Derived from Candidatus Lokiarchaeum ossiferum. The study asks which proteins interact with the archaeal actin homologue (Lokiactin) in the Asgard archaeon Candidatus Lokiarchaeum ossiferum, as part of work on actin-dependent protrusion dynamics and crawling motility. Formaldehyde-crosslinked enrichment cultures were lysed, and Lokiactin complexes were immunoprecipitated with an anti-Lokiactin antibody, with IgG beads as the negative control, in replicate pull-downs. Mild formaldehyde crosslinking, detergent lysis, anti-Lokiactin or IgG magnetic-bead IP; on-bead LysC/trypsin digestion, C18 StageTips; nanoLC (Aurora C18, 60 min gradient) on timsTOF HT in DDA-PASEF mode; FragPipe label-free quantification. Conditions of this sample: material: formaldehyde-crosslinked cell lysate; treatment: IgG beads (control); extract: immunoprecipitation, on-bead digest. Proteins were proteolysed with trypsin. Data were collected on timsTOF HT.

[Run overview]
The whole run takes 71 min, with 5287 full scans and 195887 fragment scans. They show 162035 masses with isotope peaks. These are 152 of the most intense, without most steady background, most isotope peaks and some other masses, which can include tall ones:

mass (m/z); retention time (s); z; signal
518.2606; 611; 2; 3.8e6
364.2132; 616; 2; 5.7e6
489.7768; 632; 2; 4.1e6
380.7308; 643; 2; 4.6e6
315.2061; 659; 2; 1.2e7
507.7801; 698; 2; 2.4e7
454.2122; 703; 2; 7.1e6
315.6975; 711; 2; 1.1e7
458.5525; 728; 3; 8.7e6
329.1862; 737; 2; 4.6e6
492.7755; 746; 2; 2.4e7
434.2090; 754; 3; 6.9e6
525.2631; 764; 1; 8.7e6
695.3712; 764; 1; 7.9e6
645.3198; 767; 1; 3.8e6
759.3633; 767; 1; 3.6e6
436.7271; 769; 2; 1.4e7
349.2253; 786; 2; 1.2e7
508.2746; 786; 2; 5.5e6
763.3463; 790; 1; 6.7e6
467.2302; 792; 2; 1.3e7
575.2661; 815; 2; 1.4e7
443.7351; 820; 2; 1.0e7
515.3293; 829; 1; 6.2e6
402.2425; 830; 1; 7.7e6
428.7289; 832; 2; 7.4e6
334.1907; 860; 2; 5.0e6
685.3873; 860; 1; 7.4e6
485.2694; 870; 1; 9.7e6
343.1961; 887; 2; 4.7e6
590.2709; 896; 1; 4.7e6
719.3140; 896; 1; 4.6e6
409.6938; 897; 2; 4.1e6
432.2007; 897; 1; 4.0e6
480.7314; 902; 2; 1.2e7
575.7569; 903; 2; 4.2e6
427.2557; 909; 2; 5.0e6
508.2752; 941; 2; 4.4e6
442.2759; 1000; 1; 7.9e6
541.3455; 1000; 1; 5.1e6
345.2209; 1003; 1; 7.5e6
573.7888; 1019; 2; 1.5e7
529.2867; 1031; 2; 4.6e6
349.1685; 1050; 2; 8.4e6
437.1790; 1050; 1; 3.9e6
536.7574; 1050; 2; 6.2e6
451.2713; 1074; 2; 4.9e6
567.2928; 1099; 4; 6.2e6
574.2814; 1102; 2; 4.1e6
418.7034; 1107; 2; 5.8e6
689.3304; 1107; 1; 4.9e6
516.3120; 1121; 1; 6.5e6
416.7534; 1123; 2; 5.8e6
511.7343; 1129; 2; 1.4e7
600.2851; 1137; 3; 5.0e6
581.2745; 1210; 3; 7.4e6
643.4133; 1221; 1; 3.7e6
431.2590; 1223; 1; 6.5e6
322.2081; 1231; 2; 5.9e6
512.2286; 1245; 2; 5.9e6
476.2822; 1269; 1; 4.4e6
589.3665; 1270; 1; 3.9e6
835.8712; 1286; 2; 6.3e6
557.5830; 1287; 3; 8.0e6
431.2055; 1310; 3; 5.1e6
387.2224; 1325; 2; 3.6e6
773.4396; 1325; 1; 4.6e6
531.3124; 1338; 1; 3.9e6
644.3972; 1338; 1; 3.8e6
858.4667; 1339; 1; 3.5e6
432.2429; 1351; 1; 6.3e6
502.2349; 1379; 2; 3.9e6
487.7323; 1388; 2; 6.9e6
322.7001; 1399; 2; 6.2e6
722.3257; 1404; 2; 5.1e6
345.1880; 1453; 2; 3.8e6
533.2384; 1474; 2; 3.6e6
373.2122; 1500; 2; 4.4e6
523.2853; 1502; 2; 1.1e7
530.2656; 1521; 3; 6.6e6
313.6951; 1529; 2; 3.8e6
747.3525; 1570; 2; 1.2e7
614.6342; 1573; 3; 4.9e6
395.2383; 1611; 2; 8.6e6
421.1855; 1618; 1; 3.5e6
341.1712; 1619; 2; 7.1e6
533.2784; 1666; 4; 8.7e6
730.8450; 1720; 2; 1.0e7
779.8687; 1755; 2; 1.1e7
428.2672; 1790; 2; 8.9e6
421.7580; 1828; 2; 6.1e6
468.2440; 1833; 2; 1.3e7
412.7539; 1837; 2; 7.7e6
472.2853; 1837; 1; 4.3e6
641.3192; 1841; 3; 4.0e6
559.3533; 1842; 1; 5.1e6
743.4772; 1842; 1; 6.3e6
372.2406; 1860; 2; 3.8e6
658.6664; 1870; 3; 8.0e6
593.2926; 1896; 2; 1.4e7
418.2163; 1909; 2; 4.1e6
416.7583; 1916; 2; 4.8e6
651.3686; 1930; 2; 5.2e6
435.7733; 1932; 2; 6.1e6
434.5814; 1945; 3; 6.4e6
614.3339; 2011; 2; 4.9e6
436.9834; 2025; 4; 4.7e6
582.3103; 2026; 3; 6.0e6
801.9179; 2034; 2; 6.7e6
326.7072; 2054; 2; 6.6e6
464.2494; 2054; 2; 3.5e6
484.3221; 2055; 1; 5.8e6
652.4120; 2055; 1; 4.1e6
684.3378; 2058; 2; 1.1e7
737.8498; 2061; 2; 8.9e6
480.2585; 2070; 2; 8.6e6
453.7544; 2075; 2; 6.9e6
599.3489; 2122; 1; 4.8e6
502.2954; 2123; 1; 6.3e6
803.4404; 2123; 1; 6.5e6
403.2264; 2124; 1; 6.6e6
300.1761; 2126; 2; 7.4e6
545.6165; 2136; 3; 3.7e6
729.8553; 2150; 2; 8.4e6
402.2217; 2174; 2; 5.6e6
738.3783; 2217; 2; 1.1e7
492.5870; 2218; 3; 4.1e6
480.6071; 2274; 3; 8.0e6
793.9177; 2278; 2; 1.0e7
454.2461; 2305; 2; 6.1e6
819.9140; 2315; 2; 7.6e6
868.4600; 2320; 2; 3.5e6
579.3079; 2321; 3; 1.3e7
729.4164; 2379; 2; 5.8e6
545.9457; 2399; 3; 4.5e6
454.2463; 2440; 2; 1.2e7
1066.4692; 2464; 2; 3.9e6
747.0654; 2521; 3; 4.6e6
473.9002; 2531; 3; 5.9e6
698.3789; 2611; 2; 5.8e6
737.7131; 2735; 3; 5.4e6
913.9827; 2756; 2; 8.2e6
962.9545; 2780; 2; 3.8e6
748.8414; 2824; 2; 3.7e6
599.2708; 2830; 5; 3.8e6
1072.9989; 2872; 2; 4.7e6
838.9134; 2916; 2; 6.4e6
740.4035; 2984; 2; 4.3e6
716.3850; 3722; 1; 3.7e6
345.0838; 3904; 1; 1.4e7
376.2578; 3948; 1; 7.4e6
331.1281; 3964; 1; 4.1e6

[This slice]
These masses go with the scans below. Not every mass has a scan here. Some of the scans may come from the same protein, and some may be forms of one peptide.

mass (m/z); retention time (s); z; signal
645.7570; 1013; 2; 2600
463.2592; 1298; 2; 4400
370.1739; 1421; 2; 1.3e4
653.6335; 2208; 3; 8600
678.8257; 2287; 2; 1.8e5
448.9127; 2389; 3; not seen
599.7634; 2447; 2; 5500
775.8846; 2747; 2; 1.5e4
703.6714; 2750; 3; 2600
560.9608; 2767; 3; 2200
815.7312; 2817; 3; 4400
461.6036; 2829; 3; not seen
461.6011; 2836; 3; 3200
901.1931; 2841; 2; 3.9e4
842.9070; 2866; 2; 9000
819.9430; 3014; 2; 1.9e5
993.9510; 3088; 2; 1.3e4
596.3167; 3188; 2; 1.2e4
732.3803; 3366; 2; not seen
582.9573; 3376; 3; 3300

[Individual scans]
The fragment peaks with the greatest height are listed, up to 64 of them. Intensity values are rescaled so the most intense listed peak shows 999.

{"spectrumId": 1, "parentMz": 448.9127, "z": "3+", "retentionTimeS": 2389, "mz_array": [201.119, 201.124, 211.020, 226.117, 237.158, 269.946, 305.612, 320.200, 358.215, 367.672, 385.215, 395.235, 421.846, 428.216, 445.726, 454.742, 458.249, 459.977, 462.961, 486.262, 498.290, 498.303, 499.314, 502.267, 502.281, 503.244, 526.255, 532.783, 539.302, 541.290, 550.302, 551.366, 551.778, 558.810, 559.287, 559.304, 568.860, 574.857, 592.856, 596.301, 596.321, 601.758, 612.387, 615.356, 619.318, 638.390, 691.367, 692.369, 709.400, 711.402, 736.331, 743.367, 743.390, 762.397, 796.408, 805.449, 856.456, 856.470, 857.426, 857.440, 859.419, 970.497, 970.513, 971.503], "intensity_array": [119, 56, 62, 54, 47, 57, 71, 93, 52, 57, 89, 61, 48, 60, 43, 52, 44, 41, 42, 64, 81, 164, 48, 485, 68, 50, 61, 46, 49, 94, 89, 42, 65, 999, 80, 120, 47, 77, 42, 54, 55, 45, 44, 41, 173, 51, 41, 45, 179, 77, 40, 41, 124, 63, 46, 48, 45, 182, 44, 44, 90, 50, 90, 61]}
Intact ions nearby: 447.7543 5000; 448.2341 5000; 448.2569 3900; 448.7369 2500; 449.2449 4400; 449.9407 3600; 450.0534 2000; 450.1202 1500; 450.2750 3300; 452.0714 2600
What each peak is: 619.318 is y5 | 367.672 is y6++ | 445.726 is y7++ | 502.267 is y8++ | 558.810 is y9++ | 615.356 is y10++ | 805.449 is b7-H2O | 201.124 is a2 | 498.303 is internal LLRD
Match: DLLLRDPNFNK (prob. 0.99)

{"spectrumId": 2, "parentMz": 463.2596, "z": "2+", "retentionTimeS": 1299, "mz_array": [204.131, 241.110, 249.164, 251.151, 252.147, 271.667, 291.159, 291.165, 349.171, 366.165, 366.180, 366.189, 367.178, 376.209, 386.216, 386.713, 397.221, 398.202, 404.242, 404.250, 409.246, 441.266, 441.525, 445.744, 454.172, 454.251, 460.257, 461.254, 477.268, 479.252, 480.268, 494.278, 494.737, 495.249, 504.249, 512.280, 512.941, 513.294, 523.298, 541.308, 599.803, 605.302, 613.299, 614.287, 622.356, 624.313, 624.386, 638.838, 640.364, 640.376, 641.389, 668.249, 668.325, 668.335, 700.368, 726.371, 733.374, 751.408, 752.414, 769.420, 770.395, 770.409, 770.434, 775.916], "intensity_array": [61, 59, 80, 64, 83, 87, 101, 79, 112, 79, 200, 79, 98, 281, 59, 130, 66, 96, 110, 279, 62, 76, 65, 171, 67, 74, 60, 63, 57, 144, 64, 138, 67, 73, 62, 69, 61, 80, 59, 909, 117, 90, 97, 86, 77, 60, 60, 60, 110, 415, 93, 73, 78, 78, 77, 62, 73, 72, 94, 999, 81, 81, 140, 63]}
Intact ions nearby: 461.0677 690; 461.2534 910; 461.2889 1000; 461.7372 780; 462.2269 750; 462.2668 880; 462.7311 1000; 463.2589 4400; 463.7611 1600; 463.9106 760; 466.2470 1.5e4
What each peak is: 204.131 is y2 | 291.165 is y3 | 404.250 is y4 | 541.308 is y5 | 640.376 is y6 | 769.420 is y7 | 523.298 is y5-H2O | 751.408 is y7-H2O | 376.209 is y7-H2O++ | 454.251 is precursor-H2O++ | 251.151 is internal HI
Match: GVEVHISGK (prob. 0.99)

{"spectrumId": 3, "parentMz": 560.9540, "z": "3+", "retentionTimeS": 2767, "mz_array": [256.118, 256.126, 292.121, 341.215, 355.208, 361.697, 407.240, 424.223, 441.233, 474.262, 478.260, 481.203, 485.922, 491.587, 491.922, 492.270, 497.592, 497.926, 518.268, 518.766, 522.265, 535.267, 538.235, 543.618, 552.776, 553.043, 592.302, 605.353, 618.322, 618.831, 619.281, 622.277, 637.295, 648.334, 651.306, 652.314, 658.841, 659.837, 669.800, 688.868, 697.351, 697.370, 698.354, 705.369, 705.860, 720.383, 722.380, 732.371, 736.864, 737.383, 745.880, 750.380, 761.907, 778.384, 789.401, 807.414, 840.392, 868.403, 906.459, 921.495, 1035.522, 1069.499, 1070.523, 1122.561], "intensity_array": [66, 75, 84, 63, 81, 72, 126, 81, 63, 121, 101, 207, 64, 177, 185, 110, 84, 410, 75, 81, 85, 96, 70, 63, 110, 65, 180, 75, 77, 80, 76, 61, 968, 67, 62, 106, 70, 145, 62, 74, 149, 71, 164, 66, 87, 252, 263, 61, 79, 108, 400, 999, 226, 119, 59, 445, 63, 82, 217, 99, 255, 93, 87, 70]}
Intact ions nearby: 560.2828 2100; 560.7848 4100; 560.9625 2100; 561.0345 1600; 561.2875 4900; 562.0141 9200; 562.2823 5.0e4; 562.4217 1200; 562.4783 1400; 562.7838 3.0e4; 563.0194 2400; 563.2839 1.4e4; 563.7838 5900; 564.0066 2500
What each peak is: 478.260 is y4 | 778.384 is y6 | 906.459 is y7 | 1069.499 is y8 | 535.267 is y8++ | 648.334 is y10++ | 705.369 is y11++ | 761.907 is y12++
Match: SALNILYQYHPAYK (prob. 0.90)

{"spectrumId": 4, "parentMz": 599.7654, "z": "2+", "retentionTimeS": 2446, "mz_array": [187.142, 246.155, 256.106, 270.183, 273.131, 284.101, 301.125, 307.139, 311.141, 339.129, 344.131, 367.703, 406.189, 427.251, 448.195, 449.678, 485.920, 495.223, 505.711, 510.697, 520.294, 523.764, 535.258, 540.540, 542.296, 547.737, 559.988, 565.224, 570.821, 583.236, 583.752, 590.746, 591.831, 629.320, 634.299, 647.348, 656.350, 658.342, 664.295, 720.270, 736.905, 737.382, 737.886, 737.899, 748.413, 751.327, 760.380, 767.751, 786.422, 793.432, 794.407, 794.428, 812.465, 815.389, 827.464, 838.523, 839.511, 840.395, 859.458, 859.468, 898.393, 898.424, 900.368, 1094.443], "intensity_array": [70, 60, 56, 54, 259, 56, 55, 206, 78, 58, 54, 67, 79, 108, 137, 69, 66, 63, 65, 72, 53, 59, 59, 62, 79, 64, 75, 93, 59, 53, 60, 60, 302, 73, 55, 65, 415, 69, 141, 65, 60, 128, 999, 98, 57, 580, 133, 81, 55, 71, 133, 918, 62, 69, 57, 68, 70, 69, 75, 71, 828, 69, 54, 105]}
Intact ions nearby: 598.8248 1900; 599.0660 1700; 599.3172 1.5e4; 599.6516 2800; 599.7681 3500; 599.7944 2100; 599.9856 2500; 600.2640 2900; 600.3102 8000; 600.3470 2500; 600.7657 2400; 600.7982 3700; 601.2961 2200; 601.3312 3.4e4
What each peak is: 307.139 is y2 | 565.224 is y4 | 664.295 is y5 | 751.327 is y6 | 898.393 is y7 | 301.125 is b2 | 448.195 is b3 | 634.299 is b5 | 284.101 is b2-NH3 | 273.131 is a2 | 590.746 is precursor-H2O++
Match: NWFSVEEC[Carbamidomethyl]K (prob. 0.99)

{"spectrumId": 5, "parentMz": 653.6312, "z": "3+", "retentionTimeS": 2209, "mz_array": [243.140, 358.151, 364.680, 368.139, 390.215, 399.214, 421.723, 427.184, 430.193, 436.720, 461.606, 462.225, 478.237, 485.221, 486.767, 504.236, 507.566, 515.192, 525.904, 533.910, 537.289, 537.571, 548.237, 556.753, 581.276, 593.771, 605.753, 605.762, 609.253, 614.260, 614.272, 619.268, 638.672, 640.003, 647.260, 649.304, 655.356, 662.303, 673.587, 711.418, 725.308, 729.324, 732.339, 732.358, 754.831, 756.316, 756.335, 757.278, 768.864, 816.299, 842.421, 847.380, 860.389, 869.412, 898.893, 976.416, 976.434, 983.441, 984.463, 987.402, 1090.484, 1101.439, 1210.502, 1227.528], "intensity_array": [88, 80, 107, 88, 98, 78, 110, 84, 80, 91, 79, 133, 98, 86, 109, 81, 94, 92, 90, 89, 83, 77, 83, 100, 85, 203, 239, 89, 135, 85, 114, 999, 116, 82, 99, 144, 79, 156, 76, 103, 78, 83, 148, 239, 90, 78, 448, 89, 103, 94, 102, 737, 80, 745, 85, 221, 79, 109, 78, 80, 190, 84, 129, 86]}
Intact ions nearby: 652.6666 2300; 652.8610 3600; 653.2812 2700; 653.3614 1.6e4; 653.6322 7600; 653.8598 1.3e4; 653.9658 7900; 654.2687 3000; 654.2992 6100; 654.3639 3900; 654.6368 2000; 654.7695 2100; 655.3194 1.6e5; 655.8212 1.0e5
What each peak is: 504.236 is y4 | 619.268 is y5 | 732.358 is y6 | 847.380 is y7 | 976.416 is y8 | 1090.484 is y9 | 609.253 is b6 | 756.335 is b7 | 869.412 is b8 | 983.441 is b9 | 556.753 is b10++ | 1227.528 is b11 | 614.272 is b11++ | 593.771 is y10-NH3++ | 548.237 is b10-NH3++ | 1210.502 is b11-NH3 | 605.753 is b11-NH3++ | 662.303 is b12-NH3++
Match: GDIEHGFINEDIDNENK (prob. 0.99)

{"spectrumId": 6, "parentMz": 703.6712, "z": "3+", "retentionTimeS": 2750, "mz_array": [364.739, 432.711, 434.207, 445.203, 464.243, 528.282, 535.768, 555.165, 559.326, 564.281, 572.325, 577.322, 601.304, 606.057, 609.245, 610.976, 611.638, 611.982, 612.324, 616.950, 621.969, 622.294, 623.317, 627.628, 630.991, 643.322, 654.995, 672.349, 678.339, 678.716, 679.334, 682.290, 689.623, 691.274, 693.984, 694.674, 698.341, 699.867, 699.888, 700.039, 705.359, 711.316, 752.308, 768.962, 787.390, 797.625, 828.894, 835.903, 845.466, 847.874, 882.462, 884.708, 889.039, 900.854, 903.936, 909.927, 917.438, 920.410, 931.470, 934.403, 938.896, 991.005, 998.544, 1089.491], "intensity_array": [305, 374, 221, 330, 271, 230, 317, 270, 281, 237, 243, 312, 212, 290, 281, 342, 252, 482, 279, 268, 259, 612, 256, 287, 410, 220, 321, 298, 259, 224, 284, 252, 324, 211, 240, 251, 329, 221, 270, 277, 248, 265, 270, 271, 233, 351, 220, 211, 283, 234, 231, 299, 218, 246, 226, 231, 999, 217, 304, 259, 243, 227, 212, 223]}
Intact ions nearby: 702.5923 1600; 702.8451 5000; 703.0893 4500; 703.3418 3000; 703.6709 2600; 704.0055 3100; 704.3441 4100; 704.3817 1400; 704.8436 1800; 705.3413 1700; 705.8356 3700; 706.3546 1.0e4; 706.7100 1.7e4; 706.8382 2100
What each peak is: 535.768 is y9++ | 564.281 is y10++ | 678.339 is y12++ | 917.438 is y16++
Match: FKFEMADLGPDYHPNSIK (prob. 0.60) or none of these (prob. 0.40)

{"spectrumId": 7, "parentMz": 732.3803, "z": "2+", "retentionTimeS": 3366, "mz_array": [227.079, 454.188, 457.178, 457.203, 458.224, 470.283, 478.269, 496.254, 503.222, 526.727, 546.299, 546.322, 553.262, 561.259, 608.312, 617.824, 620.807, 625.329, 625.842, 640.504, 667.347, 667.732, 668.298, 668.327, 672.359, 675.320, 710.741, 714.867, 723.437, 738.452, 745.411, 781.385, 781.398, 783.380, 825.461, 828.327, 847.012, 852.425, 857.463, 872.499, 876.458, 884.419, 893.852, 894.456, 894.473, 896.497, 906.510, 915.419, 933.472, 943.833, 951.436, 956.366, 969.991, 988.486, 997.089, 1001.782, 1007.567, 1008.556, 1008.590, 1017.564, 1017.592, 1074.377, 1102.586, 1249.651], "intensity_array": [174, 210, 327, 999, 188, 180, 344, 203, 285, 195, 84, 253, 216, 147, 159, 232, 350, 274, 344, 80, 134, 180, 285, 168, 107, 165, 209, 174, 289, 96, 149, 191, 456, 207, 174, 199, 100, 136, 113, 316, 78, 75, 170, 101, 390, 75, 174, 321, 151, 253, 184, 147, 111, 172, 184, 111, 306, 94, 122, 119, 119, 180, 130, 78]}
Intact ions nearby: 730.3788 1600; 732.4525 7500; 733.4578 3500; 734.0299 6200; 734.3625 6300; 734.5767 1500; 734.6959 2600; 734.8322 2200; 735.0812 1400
What each peak is: 496.254 is y3 | 668.298 is y5 | 781.385 is y6 | 894.473 is y7 | 1249.651 is y10 | 625.329 is y10++ | 457.203 is b4 | 876.458 is y7-H2O | 553.262 is b5-NH3
Match: DVNQIILGDYWK (prob. 0.99)

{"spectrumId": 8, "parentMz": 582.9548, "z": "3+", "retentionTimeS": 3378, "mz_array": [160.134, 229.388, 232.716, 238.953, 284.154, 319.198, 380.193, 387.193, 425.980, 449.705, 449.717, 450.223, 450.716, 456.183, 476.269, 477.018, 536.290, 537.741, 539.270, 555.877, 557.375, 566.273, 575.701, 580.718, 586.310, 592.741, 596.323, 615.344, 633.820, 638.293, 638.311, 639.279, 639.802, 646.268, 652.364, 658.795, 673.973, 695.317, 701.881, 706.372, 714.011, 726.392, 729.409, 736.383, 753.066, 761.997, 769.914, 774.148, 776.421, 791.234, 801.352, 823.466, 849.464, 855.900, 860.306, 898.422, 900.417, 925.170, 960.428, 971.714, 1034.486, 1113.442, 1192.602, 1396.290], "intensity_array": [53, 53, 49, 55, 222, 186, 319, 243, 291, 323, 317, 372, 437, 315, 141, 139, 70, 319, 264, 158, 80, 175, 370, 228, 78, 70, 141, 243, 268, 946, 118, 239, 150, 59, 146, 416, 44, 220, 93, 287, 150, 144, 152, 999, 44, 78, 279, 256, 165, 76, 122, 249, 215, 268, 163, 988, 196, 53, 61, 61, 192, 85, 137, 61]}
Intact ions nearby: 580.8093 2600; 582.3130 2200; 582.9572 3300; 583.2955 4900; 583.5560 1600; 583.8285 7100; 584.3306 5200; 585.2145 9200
What each peak is: 638.293 is y5 | 801.352 is y6 | 898.422 is y7 | 449.705 is y7++ | 380.193 is b3 | 566.273 is b4 | 736.383 is b6 | 849.464 is b7
Match: ELHWIGIPYPC[Carbamidomethyl]FSK (prob. 0.90)

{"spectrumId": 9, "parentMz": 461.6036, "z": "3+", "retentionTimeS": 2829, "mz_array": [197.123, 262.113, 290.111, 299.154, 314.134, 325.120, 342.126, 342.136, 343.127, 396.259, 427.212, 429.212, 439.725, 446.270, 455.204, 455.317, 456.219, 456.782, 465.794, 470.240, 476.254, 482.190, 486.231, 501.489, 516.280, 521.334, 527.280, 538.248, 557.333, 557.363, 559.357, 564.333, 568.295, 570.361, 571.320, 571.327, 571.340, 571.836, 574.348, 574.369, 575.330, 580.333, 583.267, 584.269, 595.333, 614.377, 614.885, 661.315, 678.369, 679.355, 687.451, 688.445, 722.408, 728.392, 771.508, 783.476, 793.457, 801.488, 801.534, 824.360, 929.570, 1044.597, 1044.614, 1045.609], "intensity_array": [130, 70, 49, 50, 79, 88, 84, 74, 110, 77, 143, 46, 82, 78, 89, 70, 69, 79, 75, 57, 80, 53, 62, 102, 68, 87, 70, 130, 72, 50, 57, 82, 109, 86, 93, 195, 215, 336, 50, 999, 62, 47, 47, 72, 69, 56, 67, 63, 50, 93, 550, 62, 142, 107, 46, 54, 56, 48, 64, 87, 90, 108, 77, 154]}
What each peak is: 574.369 is y5 | 687.451 is y6 | 929.570 is y8 | 1044.597 is y9 | 571.327 is y10++ | 583.267 is b5 | 557.333 is y5-NH3 | 342.126 is internal PDE | 568.295 is internal PDELI
Match: QIPDELISALRK (prob. 0.99)

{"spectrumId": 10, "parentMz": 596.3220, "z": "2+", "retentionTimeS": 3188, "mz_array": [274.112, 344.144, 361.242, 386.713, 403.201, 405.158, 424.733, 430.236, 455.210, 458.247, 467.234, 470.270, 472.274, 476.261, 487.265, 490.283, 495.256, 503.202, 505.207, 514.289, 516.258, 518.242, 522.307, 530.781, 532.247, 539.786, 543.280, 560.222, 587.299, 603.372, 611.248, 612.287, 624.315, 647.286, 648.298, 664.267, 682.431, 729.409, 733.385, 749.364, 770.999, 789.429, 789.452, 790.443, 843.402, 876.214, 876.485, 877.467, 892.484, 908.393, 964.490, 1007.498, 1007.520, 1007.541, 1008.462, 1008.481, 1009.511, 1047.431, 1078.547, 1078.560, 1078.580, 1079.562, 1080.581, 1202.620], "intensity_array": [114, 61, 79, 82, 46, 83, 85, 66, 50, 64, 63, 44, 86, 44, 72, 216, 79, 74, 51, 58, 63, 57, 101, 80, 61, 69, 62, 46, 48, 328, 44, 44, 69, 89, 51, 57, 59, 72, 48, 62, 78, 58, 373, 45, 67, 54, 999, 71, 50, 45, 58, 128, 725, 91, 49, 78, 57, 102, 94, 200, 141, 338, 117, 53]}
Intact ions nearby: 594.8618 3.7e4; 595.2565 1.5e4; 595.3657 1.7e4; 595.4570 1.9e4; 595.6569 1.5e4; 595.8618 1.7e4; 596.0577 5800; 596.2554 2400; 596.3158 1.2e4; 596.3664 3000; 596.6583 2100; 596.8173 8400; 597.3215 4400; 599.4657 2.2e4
What each peak is: 361.242 is y3 | 490.283 is y4 | 603.372 is y5 | 789.452 is y6 | 876.485 is y7 | 1007.520 is y8 | 1078.560 is y9 | 539.786 is y9++ | 403.201 is b4 | 472.274 is y4-H2O | 386.713 is y6-NH3++ | 430.236 is y7-NH3++ | 495.256 is y8-H2O++ | 530.781 is y9-H2O++ | 405.158 is internal MSW | 518.242 is internal MSWI
Match: IAMSWIELTK (prob. 0.99)

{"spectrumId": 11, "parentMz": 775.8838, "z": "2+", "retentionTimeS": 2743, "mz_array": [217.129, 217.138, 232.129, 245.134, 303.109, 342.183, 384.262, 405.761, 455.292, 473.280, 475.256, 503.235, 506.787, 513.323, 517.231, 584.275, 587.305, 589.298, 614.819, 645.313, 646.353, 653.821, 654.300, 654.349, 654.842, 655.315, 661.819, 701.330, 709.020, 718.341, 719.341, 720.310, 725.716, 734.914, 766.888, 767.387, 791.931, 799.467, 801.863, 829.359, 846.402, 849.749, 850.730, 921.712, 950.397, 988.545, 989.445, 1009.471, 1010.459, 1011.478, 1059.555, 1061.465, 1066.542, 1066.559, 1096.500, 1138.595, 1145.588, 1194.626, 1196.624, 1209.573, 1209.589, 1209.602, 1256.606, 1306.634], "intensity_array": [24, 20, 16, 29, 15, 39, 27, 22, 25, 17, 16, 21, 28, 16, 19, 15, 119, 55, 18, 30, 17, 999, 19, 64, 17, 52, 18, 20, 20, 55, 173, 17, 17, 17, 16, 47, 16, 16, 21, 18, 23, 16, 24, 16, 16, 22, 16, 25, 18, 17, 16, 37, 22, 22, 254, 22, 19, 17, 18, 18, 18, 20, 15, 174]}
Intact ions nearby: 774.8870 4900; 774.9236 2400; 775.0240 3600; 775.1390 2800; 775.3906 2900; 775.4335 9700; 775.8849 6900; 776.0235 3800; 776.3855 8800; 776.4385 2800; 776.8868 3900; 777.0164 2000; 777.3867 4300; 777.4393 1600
What each peak is: 587.305 is y5 | 718.341 is y6 | 846.402 is y7 | 1009.471 is y8 | 1096.500 is y9 | 1209.589 is y10 | 1306.634 is y11 | 653.821 is y11++ | 719.341 is y12++ | 245.134 is b2 | 342.183 is b3 | 701.330 is y6-NH3 | 645.313 is y11-NH3++ | 217.138 is a2 | 766.888 is precursor-H2O++ | 589.298 is internal PISYQ
Match: IMPISYQMPDEVK (prob. 0.99)

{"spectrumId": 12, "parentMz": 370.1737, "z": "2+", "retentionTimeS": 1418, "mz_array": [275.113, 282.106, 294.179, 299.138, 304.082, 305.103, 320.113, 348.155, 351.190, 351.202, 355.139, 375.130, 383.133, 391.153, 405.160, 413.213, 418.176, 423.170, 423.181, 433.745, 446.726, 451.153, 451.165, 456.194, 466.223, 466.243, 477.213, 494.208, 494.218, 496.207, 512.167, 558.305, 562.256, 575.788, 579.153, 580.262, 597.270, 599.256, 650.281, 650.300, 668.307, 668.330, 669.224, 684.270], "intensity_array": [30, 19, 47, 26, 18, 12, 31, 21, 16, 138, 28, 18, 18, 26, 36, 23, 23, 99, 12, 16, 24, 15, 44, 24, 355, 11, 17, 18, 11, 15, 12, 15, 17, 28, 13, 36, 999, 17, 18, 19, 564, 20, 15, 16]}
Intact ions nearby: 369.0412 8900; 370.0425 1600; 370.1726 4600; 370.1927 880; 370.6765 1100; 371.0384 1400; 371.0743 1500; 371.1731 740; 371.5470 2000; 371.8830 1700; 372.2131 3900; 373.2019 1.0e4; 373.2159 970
What each peak is: 294.179 is y2 | 351.202 is y3 | 597.270 is y5 | 299.138 is y5++ | 668.307 is y6 | 650.300 is y6-H2O | 375.130 is internal AMDG | 451.165 is internal MDGF
Match: AAMDGFK (prob. 0.95)

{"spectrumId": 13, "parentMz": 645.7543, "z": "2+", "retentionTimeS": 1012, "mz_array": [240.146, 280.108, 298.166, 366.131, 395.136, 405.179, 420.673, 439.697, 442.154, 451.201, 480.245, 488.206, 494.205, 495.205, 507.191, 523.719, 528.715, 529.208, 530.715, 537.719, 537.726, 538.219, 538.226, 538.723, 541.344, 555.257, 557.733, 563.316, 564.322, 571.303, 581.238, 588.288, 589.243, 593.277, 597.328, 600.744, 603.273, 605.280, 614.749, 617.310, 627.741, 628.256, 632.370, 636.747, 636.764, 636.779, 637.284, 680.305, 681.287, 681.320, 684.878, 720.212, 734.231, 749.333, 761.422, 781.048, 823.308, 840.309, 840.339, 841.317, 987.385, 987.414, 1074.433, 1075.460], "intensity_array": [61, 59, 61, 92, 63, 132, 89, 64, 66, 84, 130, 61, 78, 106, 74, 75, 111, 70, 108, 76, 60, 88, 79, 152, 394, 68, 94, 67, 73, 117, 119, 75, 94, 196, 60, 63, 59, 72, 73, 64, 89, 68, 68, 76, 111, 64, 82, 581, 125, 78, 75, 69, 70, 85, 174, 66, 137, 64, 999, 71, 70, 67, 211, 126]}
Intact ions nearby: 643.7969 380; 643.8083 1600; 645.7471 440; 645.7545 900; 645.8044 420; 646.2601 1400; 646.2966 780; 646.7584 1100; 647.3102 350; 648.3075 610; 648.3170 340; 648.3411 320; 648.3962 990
What each peak is: 593.277 is y5 | 680.305 is y6 | 840.339 is y7 | 420.673 is y7++ | 987.414 is y8 | 494.205 is y8++ | 1074.433 is y9 | 537.719 is y9++ | 581.238 is y10++ | 823.308 is y7-NH3 | 528.715 is y9-H2O++ | 529.208 is y9-NH3++ | 636.747 is precursor-H2O++ | 538.219 is y9++ iso1 | 538.226 is y9++ iso1
Match: ESSFC[Carbamidomethyl]STC[Carbamidomethyl]GQK (prob. 0.99)

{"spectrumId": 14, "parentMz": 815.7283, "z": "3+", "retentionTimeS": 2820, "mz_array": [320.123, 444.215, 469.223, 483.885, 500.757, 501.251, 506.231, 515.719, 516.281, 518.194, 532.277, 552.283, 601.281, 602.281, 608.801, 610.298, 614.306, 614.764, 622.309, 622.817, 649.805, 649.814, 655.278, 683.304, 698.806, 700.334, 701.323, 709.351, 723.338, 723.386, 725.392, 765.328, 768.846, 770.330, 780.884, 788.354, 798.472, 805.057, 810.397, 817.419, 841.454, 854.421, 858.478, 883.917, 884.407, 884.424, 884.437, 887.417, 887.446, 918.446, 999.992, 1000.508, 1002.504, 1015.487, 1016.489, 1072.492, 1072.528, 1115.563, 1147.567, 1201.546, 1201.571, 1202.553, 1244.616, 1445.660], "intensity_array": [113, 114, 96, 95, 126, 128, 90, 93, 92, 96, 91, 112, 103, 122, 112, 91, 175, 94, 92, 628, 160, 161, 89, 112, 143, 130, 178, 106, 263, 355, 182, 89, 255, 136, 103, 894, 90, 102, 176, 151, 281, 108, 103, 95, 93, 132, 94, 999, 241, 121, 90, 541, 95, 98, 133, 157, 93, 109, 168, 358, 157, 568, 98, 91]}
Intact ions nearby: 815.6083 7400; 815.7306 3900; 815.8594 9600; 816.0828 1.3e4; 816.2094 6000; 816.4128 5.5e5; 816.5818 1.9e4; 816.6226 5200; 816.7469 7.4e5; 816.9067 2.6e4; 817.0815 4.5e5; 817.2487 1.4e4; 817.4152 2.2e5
What each peak is: 701.323 is y6 | 788.354 is y7 | 887.417 is y8 | 444.215 is y8++ | 1000.508 is y9 | 500.757 is y9++ | 1147.567 is y10 | 1244.616 is y11 | 622.817 is y11++ | 918.446 is y16++ | 610.298 is b5 | 723.386 is b6 | 1015.487 is b8 | 1072.492 is b9 | 1201.546 is b10 | 601.281 is b10++ | 649.805 is b11++ | 1445.660 is b12 | 723.338 is b12++ | 683.304 is y6-H2O | 770.330 is y7-H2O | 614.306 is y11-NH3++
Match: KGNYFIYEGEPFLVSTNDHSK (prob. 0.99)

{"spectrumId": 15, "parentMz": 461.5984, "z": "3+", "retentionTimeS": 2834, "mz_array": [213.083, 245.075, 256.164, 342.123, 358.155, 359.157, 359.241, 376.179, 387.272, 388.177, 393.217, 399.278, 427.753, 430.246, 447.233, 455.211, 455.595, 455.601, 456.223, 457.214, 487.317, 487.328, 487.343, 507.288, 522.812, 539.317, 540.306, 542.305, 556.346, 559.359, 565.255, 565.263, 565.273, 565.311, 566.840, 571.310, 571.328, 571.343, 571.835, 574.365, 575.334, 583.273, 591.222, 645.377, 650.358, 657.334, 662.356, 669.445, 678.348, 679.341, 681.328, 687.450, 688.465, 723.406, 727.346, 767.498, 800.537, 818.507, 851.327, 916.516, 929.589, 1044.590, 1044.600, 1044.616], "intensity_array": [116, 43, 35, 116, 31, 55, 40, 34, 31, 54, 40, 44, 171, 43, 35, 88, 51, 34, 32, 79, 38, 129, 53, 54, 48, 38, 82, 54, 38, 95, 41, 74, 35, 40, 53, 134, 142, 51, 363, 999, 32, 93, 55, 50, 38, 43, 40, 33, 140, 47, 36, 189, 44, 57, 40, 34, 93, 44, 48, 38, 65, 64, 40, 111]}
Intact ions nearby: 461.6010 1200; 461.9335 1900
The same precursor as scan 9 and at about the same time. Shared peaks include that scan's b5, y5, y6, y8, y9 and y10++.
What each peak is: 487.328 is y4 | 574.365 is y5 | 687.450 is y6 | 800.537 is y7 | 929.589 is y8 | 1044.600 is y9 | 522.812 is y9++ | 571.328 is y10++ | 583.273 is b5 | 399.278 is y3-NH3 | 556.346 is y5-H2O | 669.445 is y6-H2O | 565.263 is b5-H2O | 678.348 is b6-H2O | 679.341 is b6-NH3 | 455.601 is precursor-H2O+++ | 245.075 is internal DE | 455.211 is internal IPDE
Match: QIPDELISALRK (prob. 0.90)

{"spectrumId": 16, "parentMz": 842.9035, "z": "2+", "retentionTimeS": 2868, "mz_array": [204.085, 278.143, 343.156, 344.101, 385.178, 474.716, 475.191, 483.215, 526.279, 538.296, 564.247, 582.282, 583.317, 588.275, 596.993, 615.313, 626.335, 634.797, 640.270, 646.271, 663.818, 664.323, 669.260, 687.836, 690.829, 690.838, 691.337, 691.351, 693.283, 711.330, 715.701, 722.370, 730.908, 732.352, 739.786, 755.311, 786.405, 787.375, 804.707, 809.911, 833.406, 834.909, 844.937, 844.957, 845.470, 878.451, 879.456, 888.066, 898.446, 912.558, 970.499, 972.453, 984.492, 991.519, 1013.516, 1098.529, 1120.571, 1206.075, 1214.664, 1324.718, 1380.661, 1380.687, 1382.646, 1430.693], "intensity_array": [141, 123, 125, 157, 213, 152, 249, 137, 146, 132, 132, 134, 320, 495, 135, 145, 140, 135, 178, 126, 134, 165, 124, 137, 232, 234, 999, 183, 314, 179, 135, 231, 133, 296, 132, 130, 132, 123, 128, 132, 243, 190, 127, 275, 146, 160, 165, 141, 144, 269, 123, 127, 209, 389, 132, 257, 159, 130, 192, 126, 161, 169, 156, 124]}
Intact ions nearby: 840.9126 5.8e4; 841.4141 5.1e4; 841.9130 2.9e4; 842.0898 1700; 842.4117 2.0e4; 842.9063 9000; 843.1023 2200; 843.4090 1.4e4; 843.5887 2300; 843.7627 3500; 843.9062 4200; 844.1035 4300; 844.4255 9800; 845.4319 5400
What each peak is: 526.279 is y4 | 898.446 is y7 | 1380.661 is y12 | 690.838 is y12++ | 732.352 is y13-H2O++ | 691.337 is y12++ iso1
Match: NSTPENAALMQTFMK as its M+2 isotope (prob. 0.30) or none of these (prob. 0.70)

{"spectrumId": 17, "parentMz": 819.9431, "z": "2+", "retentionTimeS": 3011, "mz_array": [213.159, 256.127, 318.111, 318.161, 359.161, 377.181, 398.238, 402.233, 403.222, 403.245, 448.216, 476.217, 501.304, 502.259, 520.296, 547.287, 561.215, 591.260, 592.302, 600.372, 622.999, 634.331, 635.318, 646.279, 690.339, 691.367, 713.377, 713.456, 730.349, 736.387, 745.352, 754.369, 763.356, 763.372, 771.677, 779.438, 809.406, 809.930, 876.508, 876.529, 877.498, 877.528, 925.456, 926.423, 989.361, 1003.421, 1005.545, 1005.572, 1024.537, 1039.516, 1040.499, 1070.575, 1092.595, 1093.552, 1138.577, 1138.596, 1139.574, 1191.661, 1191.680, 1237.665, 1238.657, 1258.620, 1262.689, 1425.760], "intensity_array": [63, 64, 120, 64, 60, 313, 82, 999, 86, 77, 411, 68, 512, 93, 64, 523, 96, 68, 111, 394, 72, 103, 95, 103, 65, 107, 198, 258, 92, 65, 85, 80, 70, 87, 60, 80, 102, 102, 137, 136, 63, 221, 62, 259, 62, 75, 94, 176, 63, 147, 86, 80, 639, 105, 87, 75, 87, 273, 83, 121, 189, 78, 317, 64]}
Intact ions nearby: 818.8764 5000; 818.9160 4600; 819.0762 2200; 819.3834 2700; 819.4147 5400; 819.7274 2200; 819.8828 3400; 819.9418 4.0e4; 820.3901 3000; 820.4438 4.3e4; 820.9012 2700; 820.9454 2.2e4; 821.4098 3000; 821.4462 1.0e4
What each peak is: 402.233 is y4 | 501.304 is y5 | 600.372 is y6 | 713.456 is y7 | 876.529 is y8 | 1005.572 is y9 | 1092.595 is y10 | 1191.661 is y11 | 1262.689 is y12 | 1425.760 is y13 | 713.377 is y13++ | 377.181 is b3 | 448.216 is b4 | 547.287 is b5 | 634.331 is b6 | 763.356 is b7 | 926.423 is b8 | 1039.516 is b9 | 1138.577 is b10 | 1237.665 is b11 | 745.352 is b7-H2O | 213.159 is internal LV | 256.127 is internal PAS | 1139.574 is b10 iso1
Match: NVYAVSEYLVVPASK (prob. 0.99)

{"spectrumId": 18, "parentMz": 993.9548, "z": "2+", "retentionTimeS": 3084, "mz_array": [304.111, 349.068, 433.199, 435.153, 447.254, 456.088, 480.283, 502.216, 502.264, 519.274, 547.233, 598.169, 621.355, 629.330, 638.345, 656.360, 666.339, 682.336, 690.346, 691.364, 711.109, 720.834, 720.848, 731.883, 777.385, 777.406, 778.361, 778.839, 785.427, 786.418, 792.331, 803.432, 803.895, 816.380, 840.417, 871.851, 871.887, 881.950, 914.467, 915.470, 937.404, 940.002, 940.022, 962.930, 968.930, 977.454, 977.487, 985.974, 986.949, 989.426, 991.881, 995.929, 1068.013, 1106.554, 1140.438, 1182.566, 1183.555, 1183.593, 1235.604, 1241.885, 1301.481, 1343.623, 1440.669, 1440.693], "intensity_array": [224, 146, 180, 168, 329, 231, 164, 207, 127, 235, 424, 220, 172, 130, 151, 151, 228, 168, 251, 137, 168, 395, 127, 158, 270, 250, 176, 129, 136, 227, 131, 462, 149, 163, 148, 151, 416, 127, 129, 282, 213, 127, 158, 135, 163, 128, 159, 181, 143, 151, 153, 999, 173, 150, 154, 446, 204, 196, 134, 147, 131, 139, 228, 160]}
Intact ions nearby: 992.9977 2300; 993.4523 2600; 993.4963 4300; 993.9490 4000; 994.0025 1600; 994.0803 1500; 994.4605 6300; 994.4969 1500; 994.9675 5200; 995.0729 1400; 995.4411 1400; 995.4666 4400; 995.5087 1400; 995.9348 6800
What each peak is: 519.274 is y5 | 666.339 is y6 | 1343.623 is y12 | 1440.669 is y13 | 720.834 is y13++ | 871.887 is y16++ | 937.404 is y17++ | 433.199 is b4 | 547.233 is b5
Match: IMMGNPNTDAEFFSGDLK (prob. 0.90)

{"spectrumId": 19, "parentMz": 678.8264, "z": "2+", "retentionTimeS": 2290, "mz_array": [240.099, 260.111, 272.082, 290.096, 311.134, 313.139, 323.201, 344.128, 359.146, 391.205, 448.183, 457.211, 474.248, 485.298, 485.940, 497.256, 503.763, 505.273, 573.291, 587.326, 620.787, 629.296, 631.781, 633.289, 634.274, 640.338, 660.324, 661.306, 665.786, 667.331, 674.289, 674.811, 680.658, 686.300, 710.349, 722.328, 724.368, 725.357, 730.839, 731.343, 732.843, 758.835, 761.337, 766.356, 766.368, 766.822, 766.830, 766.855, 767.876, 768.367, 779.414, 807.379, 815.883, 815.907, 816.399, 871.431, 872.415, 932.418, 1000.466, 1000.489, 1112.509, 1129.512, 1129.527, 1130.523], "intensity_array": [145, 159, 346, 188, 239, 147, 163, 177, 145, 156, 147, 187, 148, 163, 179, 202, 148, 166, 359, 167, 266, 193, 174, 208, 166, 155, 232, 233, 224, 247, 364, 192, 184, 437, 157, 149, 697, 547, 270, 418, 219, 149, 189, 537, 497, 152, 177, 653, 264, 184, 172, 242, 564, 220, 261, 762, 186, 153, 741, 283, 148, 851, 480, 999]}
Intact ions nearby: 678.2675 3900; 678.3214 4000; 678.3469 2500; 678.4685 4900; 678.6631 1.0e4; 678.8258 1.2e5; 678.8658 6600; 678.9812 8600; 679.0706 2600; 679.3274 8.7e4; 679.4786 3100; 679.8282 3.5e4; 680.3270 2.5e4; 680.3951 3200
What each peak is: 667.331 is y5 | 724.368 is y6 | 871.431 is y7 | 1000.466 is y8 | 1129.512 is y9 | 629.296 is y10++ | 633.289 is b5 | 1112.509 is y9-NH3 | 620.787 is y10-NH3++ | 1130.523 is y9 iso1
Match: VQEEFGYLSER (prob. 0.99)

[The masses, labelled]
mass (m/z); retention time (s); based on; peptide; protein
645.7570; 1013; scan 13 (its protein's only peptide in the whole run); ESSFC[Carbamidomethyl]STC[Carbamidomethyl]GQK; Zinc ribbon domain-containing protein (A0ABY6HW65) (rests on one peptide)
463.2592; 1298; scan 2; GVEVHISGK; rps3
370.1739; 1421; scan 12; AAMDGFK; SCP2 domain-containing protein (A0ABY6I1M3)
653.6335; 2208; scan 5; GDIEHGFINEDIDNENK; Uncharacterized protein (A0ABY6I1P3)
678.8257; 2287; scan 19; VQEEFGYLSER; NADH-quinone oxidoreductase subunit NuoE (A0ABY6HPU9)
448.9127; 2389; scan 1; DLLLRDPNFNK; Uncharacterized protein (A0ABY6I1P3)
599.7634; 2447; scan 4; NWFSVEEC[Carbamidomethyl]K; SCP2 domain-containing protein (A0ABY6I1M3)
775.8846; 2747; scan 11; IMPISYQMPDEVK; rps3
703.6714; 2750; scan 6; FKFEMADLGPDYHPNSIK (uncertain); ACT domain-containing protein (A0ABY6HPP2), if the peptide is right
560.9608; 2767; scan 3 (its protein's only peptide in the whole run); SALNILYQYHPAYK; SIR2-like domain-containing protein (A0ABY6HMV6) (rests on one peptide)
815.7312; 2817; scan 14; KGNYFIYEGEPFLVSTNDHSK; Translation initiation factor 5A (A0ABY6HZ57)
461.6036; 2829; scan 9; QIPDELISALRK; ACT domain-containing protein (A0ABY6HPP2)
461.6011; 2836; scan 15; QIPDELISALRK; ACT domain-containing protein (A0ABY6HPP2)
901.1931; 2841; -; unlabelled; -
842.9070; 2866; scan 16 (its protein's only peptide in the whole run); NSTPENAALMQTFMK as its M+2 isotope (only a guess); Aminopeptidase (A0ABY6HQT5), if the peptide is right (rests on one peptide)
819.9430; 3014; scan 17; NVYAVSEYLVVPASK; NADH-quinone oxidoreductase subunit NuoE (A0ABY6HPU9)
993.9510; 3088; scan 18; IMMGNPNTDAEFFSGDLK; SCP2 domain-containing protein (A0ABY6I1M3)
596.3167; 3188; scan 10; IAMSWIELTK; ACT domain-containing protein (A0ABY6HPP2)
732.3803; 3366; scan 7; DVNQIILGDYWK; Uncharacterized protein (A0ABY6I1P3)
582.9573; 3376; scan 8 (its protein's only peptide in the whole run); ELHWIGIPYPC[Carbamidomethyl]FSK; Aminopeptidase (A0ABY6HQT5) (rests on one peptide)

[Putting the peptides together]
- Scans 1, 5 and 7: 3 peptides of Uncharacterized protein (NEF87_005006, A0ABY6I1P3). These scans cover residues 435-445, 492-503 and 591-607 of its 705 residues.
- Scans 2 and 11: 2 peptides of Small ribosomal subunit protein uS3 (rps3, A0ABY6HWR7). These scans cover residues 127-135 and 182-194 of its 264 residues.
- Scans 4, 12 and 18: 3 peptides of SCP2 domain-containing protein (NEF87_004757, A0ABY6I1M3). These scans cover residues 5-20 and 132-149 of its 176 residues.
- Scans 9, 10 and 15: 2 peptides of ACT domain-containing protein (NEF87_001681, A0ABY6HPP2). These scans cover residues 188-209 of its 221 residues. Scan 6 may belong here too.
- Scans 17 and 19: 2 peptides of NADH-quinone oxidoreductase subunit NuoE (NEF87_001207, A0ABY6HPU9). These scans cover residues 30-55 of its 153 residues.